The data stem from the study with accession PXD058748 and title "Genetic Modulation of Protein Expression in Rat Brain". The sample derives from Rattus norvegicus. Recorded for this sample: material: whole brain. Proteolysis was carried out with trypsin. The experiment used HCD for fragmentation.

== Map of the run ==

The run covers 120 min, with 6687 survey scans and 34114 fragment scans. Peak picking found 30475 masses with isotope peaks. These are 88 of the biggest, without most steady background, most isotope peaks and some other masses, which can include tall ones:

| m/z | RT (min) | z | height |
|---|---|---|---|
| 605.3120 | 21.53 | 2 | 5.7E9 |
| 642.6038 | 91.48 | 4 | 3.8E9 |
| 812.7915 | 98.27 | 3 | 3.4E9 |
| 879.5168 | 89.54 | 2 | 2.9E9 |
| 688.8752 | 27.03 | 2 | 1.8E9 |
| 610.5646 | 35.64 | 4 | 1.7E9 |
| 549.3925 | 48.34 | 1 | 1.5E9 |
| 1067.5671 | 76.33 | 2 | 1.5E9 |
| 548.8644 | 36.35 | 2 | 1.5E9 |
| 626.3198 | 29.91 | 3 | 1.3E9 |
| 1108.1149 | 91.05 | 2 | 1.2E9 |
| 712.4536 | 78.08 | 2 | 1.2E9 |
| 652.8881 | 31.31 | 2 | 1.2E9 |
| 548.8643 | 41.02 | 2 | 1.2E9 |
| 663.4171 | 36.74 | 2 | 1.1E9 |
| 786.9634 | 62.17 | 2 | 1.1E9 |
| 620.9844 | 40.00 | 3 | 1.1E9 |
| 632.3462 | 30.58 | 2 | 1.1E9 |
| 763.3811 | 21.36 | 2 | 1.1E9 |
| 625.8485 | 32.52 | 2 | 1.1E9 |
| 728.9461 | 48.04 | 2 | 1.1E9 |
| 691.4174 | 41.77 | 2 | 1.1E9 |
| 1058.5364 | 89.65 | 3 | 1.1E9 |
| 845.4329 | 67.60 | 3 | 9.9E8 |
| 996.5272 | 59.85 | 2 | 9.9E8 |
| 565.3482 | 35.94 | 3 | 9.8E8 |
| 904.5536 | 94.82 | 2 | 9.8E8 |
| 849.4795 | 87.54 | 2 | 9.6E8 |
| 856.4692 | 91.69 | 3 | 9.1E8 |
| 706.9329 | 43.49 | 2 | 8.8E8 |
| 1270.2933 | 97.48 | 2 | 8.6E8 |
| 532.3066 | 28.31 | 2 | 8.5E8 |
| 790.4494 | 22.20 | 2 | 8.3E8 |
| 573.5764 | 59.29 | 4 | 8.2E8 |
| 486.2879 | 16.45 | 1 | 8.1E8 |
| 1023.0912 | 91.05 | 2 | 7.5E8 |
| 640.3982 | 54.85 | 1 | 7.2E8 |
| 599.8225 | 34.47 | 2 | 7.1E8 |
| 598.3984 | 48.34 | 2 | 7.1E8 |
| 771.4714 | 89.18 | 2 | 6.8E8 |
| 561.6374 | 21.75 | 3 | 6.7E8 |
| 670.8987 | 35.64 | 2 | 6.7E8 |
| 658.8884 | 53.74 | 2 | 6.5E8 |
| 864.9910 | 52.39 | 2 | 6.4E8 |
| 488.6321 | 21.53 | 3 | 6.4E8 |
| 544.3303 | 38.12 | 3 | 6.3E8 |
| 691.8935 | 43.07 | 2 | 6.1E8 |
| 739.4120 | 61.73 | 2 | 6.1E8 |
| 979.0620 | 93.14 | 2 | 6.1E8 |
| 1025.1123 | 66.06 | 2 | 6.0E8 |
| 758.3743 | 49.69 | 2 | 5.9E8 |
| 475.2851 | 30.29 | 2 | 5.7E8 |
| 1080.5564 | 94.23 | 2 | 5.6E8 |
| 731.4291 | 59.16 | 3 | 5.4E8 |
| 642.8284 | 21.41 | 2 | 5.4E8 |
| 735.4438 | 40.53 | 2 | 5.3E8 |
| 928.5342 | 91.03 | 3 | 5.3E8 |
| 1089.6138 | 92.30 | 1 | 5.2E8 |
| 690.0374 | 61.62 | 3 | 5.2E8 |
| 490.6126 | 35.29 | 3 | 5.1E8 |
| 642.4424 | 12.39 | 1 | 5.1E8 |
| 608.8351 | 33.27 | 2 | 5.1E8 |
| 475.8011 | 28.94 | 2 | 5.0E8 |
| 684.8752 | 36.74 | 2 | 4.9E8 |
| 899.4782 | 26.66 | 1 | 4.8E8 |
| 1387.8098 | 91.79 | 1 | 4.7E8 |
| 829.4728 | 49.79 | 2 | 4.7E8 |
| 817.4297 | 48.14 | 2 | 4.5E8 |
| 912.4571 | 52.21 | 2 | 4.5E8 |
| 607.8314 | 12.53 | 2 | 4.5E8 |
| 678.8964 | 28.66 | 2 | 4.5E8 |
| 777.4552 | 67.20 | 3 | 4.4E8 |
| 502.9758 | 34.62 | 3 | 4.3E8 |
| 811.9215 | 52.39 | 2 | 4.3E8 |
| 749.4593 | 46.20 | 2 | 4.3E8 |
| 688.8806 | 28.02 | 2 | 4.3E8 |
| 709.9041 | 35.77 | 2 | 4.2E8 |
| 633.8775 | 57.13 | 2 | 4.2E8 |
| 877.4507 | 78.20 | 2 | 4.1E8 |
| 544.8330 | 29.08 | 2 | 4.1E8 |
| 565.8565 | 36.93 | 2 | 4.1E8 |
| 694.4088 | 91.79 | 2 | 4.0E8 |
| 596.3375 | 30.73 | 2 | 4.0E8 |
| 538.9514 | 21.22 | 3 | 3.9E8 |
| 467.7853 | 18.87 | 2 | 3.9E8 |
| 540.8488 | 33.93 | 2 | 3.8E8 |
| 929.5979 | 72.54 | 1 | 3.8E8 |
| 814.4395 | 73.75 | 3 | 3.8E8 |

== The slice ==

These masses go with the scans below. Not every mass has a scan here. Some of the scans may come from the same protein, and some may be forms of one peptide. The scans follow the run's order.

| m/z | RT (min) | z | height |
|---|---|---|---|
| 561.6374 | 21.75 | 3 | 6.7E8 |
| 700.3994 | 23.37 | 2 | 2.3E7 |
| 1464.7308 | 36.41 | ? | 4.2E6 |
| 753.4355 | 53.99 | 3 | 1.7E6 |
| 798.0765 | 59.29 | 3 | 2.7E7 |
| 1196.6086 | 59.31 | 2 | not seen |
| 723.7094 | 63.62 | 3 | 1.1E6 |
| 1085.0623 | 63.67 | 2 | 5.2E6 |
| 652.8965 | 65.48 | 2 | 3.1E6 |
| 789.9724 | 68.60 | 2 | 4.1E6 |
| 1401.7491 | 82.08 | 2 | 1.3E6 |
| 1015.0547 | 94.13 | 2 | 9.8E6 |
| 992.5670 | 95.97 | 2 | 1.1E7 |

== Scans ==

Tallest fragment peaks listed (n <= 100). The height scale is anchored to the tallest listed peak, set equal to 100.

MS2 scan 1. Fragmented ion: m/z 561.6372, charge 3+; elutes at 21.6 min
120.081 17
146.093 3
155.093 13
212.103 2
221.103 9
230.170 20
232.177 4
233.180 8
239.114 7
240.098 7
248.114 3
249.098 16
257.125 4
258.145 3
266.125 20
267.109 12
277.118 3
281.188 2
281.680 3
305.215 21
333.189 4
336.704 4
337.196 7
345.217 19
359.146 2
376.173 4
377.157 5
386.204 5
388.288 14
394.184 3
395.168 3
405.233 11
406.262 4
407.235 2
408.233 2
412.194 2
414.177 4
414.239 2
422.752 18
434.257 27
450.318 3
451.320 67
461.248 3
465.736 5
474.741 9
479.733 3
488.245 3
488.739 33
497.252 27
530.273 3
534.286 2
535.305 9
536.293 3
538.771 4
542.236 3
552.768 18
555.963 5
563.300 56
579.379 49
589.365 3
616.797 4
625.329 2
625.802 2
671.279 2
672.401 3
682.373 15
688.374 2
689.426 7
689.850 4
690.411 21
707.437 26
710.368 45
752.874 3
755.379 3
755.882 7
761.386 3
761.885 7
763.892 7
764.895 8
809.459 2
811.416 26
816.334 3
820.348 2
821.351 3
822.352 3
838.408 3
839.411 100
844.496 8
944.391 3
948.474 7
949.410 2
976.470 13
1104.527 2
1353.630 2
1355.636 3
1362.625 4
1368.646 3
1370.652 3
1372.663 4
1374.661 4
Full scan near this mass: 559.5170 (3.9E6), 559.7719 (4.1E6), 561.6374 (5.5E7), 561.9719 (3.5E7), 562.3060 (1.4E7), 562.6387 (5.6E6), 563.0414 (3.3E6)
Best candidate: (tmtpro)-EEFEHQQK(tmtpro)
Confidence: 0.99
Peak annotations: 120.08 imm. F; 239.11 internal EH-CO; 249.10 internal EH-H2O; 257.13 internal QQ; 266.13 internal HQ; 267.11 internal EH; 277.12 internal EF; 281.68 y2-NH3^2; 305.22 tag ion; 377.16 internal EHQ-H2O; 394.18 internal HQQ; 395.17 internal EHQ; 406.26 a1; 414.18 internal FEH; 414.24 y4-NH3^2; 422.75 y4^2; 434.26 b1; 451.32 y1; 479.73 b5-H2O^2; 488.74 b5^2; 535.31 a2; 542.24 internal FEHQ; 552.77 b6^2; 555.96 parent-NH3^3; 563.30 b2; 579.38 y2; 616.80 b7^2; 625.33 y7^2; 682.37 a3; 689.43 y3-H2O; 690.41 y3-NH3; 707.44 y3; 710.37 b3; 811.42 a4; 839.41 b4; 844.50 y4; 948.47 a5; 976.47 b5; 1104.53 b6

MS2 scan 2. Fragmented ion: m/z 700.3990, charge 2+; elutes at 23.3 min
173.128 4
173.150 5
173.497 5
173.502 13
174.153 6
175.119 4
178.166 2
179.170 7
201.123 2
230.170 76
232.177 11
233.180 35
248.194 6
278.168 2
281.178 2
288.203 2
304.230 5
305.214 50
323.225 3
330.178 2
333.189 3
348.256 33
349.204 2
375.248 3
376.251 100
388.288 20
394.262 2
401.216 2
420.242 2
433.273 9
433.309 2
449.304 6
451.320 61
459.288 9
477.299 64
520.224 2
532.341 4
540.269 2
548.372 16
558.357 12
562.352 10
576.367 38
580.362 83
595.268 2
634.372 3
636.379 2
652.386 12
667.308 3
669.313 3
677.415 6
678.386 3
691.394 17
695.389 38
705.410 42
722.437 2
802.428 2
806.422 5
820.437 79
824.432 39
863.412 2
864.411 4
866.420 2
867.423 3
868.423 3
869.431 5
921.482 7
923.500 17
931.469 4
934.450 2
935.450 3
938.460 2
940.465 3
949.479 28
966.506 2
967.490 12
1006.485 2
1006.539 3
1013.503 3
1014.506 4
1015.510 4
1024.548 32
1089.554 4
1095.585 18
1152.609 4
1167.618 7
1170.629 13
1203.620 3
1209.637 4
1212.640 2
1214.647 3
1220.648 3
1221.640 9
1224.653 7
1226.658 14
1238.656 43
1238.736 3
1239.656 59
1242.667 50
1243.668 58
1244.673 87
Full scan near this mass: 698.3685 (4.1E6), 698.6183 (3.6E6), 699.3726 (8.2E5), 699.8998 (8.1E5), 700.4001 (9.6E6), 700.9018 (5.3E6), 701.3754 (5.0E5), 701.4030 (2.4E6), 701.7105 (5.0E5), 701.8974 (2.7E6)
Best candidate: (tmtpro)-ATVEDEK(tmtpro)
Confidence: 0.99
Peak annotations: 173.13 internal TV-CO; 201.12 internal TV; 305.21 tag ion; 348.26 a1; 376.25 b1; 433.31 y1-H2O; 449.30 a2; 451.32 y1; 459.29 b2-H2O; 477.30 b2; 548.37 a3; 558.36 b3-H2O; 562.35 y2-H2O; 576.37 b3; 580.36 y2; 677.42 a4; 691.39 parent-H2O^2; 695.39 y3; 705.41 b4; 802.43 b5-H2O; 806.42 y4-H2O; 820.44 b5; 824.43 y4; 921.48 a6; 923.50 y5; 931.47 b6-H2O; 949.48 b6; 1006.54 y6-H2O; 1024.55 y6

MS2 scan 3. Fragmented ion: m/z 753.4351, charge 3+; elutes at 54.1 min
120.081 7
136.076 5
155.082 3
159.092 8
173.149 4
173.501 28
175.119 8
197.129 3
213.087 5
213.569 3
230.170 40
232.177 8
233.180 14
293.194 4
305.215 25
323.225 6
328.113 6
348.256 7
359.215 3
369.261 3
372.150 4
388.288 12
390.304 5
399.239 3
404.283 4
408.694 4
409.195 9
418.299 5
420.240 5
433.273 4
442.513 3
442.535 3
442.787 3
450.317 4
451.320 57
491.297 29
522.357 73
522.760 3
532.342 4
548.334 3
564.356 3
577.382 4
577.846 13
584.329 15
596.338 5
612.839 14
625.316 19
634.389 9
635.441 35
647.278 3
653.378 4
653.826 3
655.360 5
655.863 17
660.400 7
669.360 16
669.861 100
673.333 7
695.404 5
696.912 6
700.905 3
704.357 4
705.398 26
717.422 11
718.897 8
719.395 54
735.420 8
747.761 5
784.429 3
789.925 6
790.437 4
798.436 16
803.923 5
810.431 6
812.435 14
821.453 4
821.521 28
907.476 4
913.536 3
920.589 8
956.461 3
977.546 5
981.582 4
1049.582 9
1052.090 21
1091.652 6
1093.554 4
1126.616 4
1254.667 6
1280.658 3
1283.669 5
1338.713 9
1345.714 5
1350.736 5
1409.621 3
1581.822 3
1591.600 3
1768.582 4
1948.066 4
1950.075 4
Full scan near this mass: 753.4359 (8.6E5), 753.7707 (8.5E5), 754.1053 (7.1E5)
Best candidate: (tmtpro)-K(tmtpro)EDGEGNVWIAK(tmtpro)
Confidence: 0.99
Peak annotations: 159.09 imm. W; 305.22 tag ion; 369.26 b1^2; 399.24 internal VWI; 451.32 y1; 491.30 b3^2; 522.36 y2; 584.33 b5^2; 612.84 b6^2; 635.44 y3; 669.86 b7^2; 719.40 b8^2; 747.76 parent-NH3^3; 803.92 b9-NH3^2; 812.44 b9^2; 821.52 y4; 920.59 y5; 981.58 b3; 1091.65 y7; 1338.71 b7

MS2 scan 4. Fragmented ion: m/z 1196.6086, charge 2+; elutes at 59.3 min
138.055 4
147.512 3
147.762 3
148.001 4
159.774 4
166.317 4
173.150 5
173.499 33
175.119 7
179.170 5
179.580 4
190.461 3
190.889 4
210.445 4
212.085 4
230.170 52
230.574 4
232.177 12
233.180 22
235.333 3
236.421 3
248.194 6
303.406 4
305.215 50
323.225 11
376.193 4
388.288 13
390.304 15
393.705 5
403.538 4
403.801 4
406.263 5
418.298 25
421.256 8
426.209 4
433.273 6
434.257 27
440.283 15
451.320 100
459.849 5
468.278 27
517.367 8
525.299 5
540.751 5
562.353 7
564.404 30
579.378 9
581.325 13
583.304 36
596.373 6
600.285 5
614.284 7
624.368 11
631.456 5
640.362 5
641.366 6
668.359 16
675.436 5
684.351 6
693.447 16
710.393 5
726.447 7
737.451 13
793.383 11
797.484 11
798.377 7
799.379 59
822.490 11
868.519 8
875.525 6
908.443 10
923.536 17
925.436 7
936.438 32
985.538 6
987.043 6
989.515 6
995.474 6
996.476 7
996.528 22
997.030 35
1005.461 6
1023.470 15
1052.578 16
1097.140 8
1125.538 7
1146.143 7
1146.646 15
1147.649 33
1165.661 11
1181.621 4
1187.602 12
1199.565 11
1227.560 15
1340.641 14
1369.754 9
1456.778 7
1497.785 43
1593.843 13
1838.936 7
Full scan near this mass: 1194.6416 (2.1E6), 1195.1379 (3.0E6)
Best candidate: (tmtpro)-YDTDHSGFIETEELK(tmtpro)
Confidence: 0.99
Peak annotations: 305.22 tag ion; 440.28 a1; 451.32 y1; 468.28 b1; 540.75 b7^2; 564.40 y2; 583.30 b2; 614.28 b8^2; 675.44 y3-H2O; 684.35 b3; 693.45 y3; 799.38 b4; 822.49 y4; 908.44 a5; 923.54 y5; 936.44 b5; 995.47 a6; 996.48 a6 isotope; 1005.46 b6-H2O; 1023.47 b6; 1052.58 y6; 1147.65 y7-H2O; 1165.66 y7; 1187.60 parent-H2O^2; 1199.57 a8; 1227.56 b8; 1340.64 b9; 1369.75 y9; 1456.78 y10; 1593.84 y11

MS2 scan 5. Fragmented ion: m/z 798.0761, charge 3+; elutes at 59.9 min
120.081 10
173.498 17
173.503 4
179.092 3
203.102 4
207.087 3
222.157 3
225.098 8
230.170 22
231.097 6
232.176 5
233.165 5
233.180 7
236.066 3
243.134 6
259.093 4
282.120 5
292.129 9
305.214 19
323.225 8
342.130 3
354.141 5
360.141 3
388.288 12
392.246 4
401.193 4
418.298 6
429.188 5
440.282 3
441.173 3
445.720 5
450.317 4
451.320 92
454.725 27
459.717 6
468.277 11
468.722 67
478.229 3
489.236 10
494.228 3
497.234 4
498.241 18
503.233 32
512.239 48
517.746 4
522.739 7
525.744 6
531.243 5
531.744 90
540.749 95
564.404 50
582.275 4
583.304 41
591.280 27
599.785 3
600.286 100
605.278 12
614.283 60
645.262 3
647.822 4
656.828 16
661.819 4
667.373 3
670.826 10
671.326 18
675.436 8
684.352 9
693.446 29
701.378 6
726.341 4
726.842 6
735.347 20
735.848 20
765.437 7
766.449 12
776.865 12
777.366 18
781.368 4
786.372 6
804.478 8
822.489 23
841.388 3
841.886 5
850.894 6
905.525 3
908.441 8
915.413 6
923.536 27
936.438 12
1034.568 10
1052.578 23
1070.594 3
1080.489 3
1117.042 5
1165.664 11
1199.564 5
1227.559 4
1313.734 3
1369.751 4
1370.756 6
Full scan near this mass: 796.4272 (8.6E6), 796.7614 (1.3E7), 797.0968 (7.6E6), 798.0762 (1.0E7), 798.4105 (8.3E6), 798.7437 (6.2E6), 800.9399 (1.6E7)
Same neutral mass as scan 4, in a different charge state. Shared peaks include scan 4's y1, y2, y3, y4, y5, y6, y7 and y9.
Best candidate: (tmtpro)-YDTDHSGFIETEELK(tmtpro)
Confidence: 0.99
Peak annotations: 120.08 imm. F; 203.10 internal ET-CO; 207.09 internal HS-H2O; 225.10 internal HS; 231.10 internal ET; 243.13 internal IE; 259.09 internal EE; 282.12 internal HSG; 292.13 internal SGF; 305.21 tag ion; 342.13 internal ETE-H2O; 354.14 internal TDH; 360.14 internal ETE; 429.19 internal HSGF; 440.28 a1; 441.17 internal TDHS; 451.32 y1; 459.72 b5-H2O^2; 468.28 b1; 468.72 b5^2; 503.23 b6-H2O^2; 512.24 b6^2; 531.74 b7-H2O^2; 540.75 b7^2; 564.40 y2; 583.30 b2; 605.28 b8-H2O^2; 614.28 b8^2; 661.82 b9-H2O^2; 670.83 b9^2; 675.44 y3-H2O; 684.35 b3; 693.45 y3; 726.34 b10-H2O^2; 726.84 b10-H2O^2 isotope; 735.35 b10^2; 735.85 b10^2 isotope; 776.87 b11-H2O^2; 777.37 b11-H2O^2 isotope; 781.37 b4-H2O; 804.48 y4-H2O; 822.49 y4; 841.39 b12-H2O^2; 841.89 b12-H2O^2 isotope; 905.53 y5-H2O; 908.44 a5; 923.54 y5; 936.44 b5; 1034.57 y6-H2O; 1052.58 y6; 1080.49 b7; 1165.66 y7; 1199.56 a8; 1227.56 b8; 1369.75 y9; 1370.76 y9 isotope

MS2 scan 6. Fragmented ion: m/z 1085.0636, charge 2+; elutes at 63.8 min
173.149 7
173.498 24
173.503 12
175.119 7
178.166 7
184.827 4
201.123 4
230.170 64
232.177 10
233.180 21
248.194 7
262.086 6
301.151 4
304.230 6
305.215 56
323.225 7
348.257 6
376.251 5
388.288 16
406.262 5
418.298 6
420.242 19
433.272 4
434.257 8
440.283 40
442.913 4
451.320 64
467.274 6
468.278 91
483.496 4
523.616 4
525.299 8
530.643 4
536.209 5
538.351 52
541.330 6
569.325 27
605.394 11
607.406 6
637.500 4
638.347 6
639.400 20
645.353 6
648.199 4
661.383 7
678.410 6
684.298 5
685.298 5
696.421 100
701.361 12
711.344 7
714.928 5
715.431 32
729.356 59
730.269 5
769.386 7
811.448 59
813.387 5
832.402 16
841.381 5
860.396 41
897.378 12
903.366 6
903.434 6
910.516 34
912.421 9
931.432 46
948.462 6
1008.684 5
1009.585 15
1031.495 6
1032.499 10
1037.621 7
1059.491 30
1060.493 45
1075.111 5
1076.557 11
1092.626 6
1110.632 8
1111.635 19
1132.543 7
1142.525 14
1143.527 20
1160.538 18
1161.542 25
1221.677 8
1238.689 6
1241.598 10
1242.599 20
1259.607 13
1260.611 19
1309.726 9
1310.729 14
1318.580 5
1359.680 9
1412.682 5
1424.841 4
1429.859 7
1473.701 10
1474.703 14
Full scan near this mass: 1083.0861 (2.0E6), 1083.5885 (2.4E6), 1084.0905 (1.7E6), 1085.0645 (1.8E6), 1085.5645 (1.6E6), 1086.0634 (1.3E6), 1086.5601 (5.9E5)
Best candidate: (tmtpro)-YTC(cam)MAQTVVDGTSK(tmtpro)
Confidence: 0.99
Peak annotations: 201.12 internal TV; 262.09 internal TC(cam); 301.15 internal AQT; 305.22 tag ion; 440.28 a1; 451.32 y1; 468.28 b1; 538.35 y2; 541.33 a2; 569.33 b2; 639.40 y3; 678.41 y4-H2O; 696.42 y4; 701.36 a3; 711.34 b3-H2O; 729.36 b3; 811.45 y5; 832.40 a4; 860.40 b4; 903.43 a5; 910.52 y6; 931.43 b5; 1009.59 y7; 1031.50 a6; 1059.49 b6; 1076.56 parent-NH3^2; 1092.63 y8-H2O; 1110.63 y8; 1132.54 a7; 1142.53 b7-H2O; 1143.53 b7-H2O isotope; 1160.54 b7; 1161.54 b7 isotope; 1238.69 y9; 1241.60 b8-H2O; 1259.61 b8; 1260.61 b8 isotope; 1309.73 y10; 1310.73 y10 isotope; 1473.70 b10; 1474.70 b10 isotope

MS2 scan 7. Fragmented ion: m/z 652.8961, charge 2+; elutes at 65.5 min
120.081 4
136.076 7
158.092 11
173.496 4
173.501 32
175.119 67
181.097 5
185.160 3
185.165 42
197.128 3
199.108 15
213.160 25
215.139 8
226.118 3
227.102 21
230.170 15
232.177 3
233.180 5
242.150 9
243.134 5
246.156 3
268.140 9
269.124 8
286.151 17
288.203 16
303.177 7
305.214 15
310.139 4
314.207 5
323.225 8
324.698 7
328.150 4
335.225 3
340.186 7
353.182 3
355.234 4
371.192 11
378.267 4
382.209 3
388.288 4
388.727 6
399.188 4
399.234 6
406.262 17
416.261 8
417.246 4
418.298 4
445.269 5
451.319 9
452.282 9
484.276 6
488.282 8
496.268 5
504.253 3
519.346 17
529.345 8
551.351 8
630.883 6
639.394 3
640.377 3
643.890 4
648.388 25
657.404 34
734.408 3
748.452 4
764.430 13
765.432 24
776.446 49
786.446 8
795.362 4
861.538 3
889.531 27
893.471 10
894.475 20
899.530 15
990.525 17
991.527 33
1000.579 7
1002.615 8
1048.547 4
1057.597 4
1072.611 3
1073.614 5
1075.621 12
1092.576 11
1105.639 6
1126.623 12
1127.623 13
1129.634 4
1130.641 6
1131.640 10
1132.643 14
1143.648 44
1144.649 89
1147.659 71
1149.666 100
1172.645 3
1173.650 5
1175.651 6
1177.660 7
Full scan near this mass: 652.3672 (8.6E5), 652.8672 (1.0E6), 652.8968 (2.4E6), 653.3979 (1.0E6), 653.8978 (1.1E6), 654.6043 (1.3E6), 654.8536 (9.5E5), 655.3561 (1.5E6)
Best candidate: (tmtpro)-TLEQLIQR
Confidence: 0.99
Peak annotations: 158.09 y1-NH3; 175.12 y1; 286.15 y2-NH3; 303.18 y2; 305.21 tag ion; 353.18 internal LEQ-H2O; 355.23 internal QLI; 371.19 internal LEQ; 378.27 a1; 399.23 y3-NH3; 406.26 b1; 416.26 y3; 484.28 internal LEQL; 519.35 b2; 529.35 y4; 640.38 y5-NH3; 643.89 parent-H2O^2; 648.39 b3; 657.40 y5; 748.45 a4; 776.45 b4; 786.45 y6; 861.54 a5; 889.53 b5; 899.53 y7; 1002.62 b6

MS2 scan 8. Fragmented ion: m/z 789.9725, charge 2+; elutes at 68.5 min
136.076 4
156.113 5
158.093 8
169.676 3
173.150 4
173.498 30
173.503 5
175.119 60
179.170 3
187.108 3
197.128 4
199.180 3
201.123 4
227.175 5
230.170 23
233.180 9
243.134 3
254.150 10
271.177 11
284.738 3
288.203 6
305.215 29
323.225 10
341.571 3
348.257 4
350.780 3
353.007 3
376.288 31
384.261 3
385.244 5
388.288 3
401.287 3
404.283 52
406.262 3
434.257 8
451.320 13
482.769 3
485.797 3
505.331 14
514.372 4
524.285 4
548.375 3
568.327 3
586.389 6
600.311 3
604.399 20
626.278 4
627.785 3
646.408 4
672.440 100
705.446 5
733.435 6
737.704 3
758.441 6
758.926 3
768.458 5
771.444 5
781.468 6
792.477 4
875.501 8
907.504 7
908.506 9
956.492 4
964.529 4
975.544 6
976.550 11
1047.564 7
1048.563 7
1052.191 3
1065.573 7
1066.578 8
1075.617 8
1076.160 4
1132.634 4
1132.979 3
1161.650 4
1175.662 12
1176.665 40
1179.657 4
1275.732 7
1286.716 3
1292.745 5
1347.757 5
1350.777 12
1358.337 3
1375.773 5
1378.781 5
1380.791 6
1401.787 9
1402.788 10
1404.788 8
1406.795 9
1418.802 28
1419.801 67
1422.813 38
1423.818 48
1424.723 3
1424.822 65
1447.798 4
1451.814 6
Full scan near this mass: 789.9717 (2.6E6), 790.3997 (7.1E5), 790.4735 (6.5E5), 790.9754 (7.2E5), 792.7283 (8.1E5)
Best candidate: (tmtpro)-VTVTSDGTLIIR
Confidence: 0.99
Peak annotations: 158.09 y1-NH3; 175.12 y1; 271.18 y2-NH3; 288.20 y2; 305.22 tag ion; 376.29 a1; 384.26 y3-NH3; 385.24 internal GTLI; 401.29 y3; 404.28 b1; 505.33 b2; 514.37 y4; 586.39 b3-H2O; 604.40 b3; 672.44 y6; 705.45 b4; 792.48 b5; 907.50 b6; 964.53 b7; 975.54 y9; 1047.56 b8-H2O; 1048.56 b8-H2O isotope; 1065.57 b8; 1066.58 b8 isotope; 1175.66 y11

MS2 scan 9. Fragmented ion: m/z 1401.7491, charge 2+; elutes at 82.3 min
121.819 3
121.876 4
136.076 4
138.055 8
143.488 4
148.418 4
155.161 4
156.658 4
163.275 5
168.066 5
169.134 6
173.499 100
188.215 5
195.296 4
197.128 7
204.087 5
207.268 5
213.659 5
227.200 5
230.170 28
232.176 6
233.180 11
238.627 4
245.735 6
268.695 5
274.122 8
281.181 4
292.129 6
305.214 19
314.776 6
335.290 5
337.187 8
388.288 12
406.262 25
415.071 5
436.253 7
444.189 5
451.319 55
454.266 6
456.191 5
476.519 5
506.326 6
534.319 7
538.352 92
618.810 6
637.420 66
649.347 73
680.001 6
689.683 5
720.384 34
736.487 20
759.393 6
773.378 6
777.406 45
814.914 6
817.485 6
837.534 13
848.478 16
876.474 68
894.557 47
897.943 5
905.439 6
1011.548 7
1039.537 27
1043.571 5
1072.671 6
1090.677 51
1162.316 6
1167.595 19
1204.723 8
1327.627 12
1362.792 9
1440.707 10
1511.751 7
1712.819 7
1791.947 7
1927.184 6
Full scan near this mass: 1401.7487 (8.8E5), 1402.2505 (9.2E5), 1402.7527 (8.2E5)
Best candidate: (tmtpro)-TQDAGVYQC(cam)LASNPVGTVVSK(tmtpro)
Confidence: 0.99
Peak annotations: 136.08 imm. Y; 169.13 internal PV-CO; 197.13 internal PV; 274.12 internal C(cam)L; 292.13 internal YQ; 305.21 tag ion; 406.26 b1; 451.32 y1; 454.27 internal PVGTV; 506.33 a2; 534.32 b2; 538.35 y2; 637.42 y3; 649.35 b3; 720.38 b4; 736.49 y4; 759.39 b5-H2O; 777.41 b5; 837.53 y5; 848.48 a6; 876.47 b6; 894.56 y6; 1011.55 a7; 1039.54 b7; 1072.67 y8-H2O; 1090.68 y8; 1167.60 b8; 1204.72 y9; 1327.63 b9; 1362.79 y11; 1440.71 b10; 1511.75 b11; 1712.82 b13

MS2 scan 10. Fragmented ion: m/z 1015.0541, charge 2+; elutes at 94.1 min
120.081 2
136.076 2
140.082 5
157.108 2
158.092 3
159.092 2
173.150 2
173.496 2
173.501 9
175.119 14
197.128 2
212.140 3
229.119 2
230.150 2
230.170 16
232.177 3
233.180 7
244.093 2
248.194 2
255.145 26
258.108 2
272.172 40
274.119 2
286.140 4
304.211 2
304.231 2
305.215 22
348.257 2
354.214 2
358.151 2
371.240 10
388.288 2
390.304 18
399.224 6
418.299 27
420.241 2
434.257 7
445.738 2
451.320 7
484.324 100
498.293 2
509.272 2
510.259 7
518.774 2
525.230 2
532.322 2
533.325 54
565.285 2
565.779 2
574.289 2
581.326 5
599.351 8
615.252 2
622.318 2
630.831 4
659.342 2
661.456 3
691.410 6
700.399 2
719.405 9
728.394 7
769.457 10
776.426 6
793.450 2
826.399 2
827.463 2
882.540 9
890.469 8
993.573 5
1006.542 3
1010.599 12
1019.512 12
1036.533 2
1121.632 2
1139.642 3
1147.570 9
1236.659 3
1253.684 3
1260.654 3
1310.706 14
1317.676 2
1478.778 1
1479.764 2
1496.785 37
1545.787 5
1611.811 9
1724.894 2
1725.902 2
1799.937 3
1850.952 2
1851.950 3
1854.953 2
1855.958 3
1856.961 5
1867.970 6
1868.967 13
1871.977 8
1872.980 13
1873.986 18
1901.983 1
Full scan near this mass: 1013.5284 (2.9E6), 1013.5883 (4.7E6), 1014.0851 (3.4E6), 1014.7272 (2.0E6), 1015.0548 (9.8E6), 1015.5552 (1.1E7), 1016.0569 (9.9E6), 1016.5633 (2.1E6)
Best candidate: (tmtpro)-LDWGNEQLGLDLVPR
Confidence: 0.99
Peak annotations: 157.11 y1-H2O; 158.09 y1-NH3; 159.09 imm. W; 175.12 y1; 197.13 internal VP; 229.12 internal LD; 244.09 internal NE; 255.15 y2-NH3; 258.11 internal EQ; 272.17 y2; 286.14 internal GLD; 305.22 tag ion; 354.21 y3-NH3; 358.15 internal WGN; 371.24 y3; 390.30 a1; 399.22 internal LGLD; 418.30 b1; 484.32 y4; 533.33 b2; 599.35 y5; 691.41 a3; 719.41 b3; 769.46 y7; 776.43 b4; 882.54 y8; 890.47 b5; 993.57 y9-NH3; 1006.54 parent-NH3^2; 1010.60 y9; 1019.51 b6; 1121.63 y10-H2O; 1139.64 y10; 1147.57 b7; 1236.66 y11-NH3; 1253.68 y11; 1260.65 b8; 1310.71 y12; 1317.68 b9; 1478.78 y13-H2O; 1479.76 y13-NH3; 1496.79 y13; 1545.79 b11; 1611.81 y14

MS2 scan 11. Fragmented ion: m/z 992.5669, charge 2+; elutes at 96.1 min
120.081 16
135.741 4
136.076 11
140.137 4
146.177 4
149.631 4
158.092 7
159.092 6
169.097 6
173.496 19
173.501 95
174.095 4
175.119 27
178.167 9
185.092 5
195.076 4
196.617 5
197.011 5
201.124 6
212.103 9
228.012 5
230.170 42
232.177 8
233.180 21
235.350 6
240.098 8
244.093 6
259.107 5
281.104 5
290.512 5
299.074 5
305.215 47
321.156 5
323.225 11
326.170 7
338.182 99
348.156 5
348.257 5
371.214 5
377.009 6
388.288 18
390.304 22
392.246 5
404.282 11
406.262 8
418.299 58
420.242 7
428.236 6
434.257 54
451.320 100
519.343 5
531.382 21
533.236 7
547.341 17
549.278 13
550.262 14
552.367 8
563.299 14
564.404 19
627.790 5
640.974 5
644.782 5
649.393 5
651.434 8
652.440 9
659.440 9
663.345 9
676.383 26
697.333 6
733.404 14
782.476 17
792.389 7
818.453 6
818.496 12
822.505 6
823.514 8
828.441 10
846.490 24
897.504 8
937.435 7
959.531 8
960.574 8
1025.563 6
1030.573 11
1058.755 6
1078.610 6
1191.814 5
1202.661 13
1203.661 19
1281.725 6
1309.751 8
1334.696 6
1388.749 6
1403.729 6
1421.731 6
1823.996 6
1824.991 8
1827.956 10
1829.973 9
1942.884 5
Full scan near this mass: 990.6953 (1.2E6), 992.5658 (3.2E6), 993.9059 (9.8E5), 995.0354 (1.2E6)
Best candidate: (tmtpro)-ELEGLLQDMSIK(tmtpro)
Confidence: 0.99
Peak annotations: 305.22 tag ion; 406.26 a1; 434.26 b1; 451.32 y1; 519.34 a2; 547.34 b2; 564.40 y2; 651.43 y3; 676.38 b3; 733.40 b4; 782.48 y4; 818.50 a5; 846.49 b5; 897.50 y5; 1025.56 y6; 1202.66 b8; 1203.66 b8 isotope

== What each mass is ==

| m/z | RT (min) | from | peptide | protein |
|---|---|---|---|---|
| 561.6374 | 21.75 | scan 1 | (tmtpro)-EEFEHQQK(tmtpro) | Hspa8 |
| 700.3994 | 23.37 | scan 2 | (tmtpro)-ATVEDEK(tmtpro) | Hspa8 |
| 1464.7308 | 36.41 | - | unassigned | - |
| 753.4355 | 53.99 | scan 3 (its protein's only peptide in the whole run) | (tmtpro)-K(tmtpro)EDGEGNVWIAK(tmtpro) | Ttl (rests on one peptide) |
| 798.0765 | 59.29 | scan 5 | (tmtpro)-YDTDHSGFIETEELK(tmtpro) | Calb1 |
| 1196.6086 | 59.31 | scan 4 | (tmtpro)-YDTDHSGFIETEELK(tmtpro) | Calb1 |
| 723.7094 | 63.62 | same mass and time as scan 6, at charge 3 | (tmtpro)-YTC(cam)MAQTVVDGTSK(tmtpro) | Cntn2 |
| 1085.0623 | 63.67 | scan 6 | (tmtpro)-YTC(cam)MAQTVVDGTSK(tmtpro) | Cntn2 |
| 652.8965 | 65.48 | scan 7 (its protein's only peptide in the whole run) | (tmtpro)-TLEQLIQR | Arc (rests on one peptide) |
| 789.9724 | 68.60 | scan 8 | (tmtpro)-VTVTSDGTLIIR | Cntn2 |
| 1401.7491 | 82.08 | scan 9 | (tmtpro)-TQDAGVYQC(cam)LASNPVGTVVSK(tmtpro) | Cntn2 |
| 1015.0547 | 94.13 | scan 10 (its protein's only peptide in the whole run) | (tmtpro)-LDWGNEQLGLDLVPR | Dock4 (rests on one peptide) |
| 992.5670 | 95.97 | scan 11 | (tmtpro)-ELEGLLQDMSIK(tmtpro) | Mia3 |

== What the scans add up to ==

- Scans 1 and 2: 2 peptides of Heat shock cognate 71 kDa protein (Hspa8, P63018). These scans cover residues 551-557 and 590-597 of its 646 residues.
- Scans 6, 8 and 9: 3 peptides of Contactin-2 (Cntn2, P22063). These scans cover residues 105-125, 467-478 and 587-600 of its 1040 residues.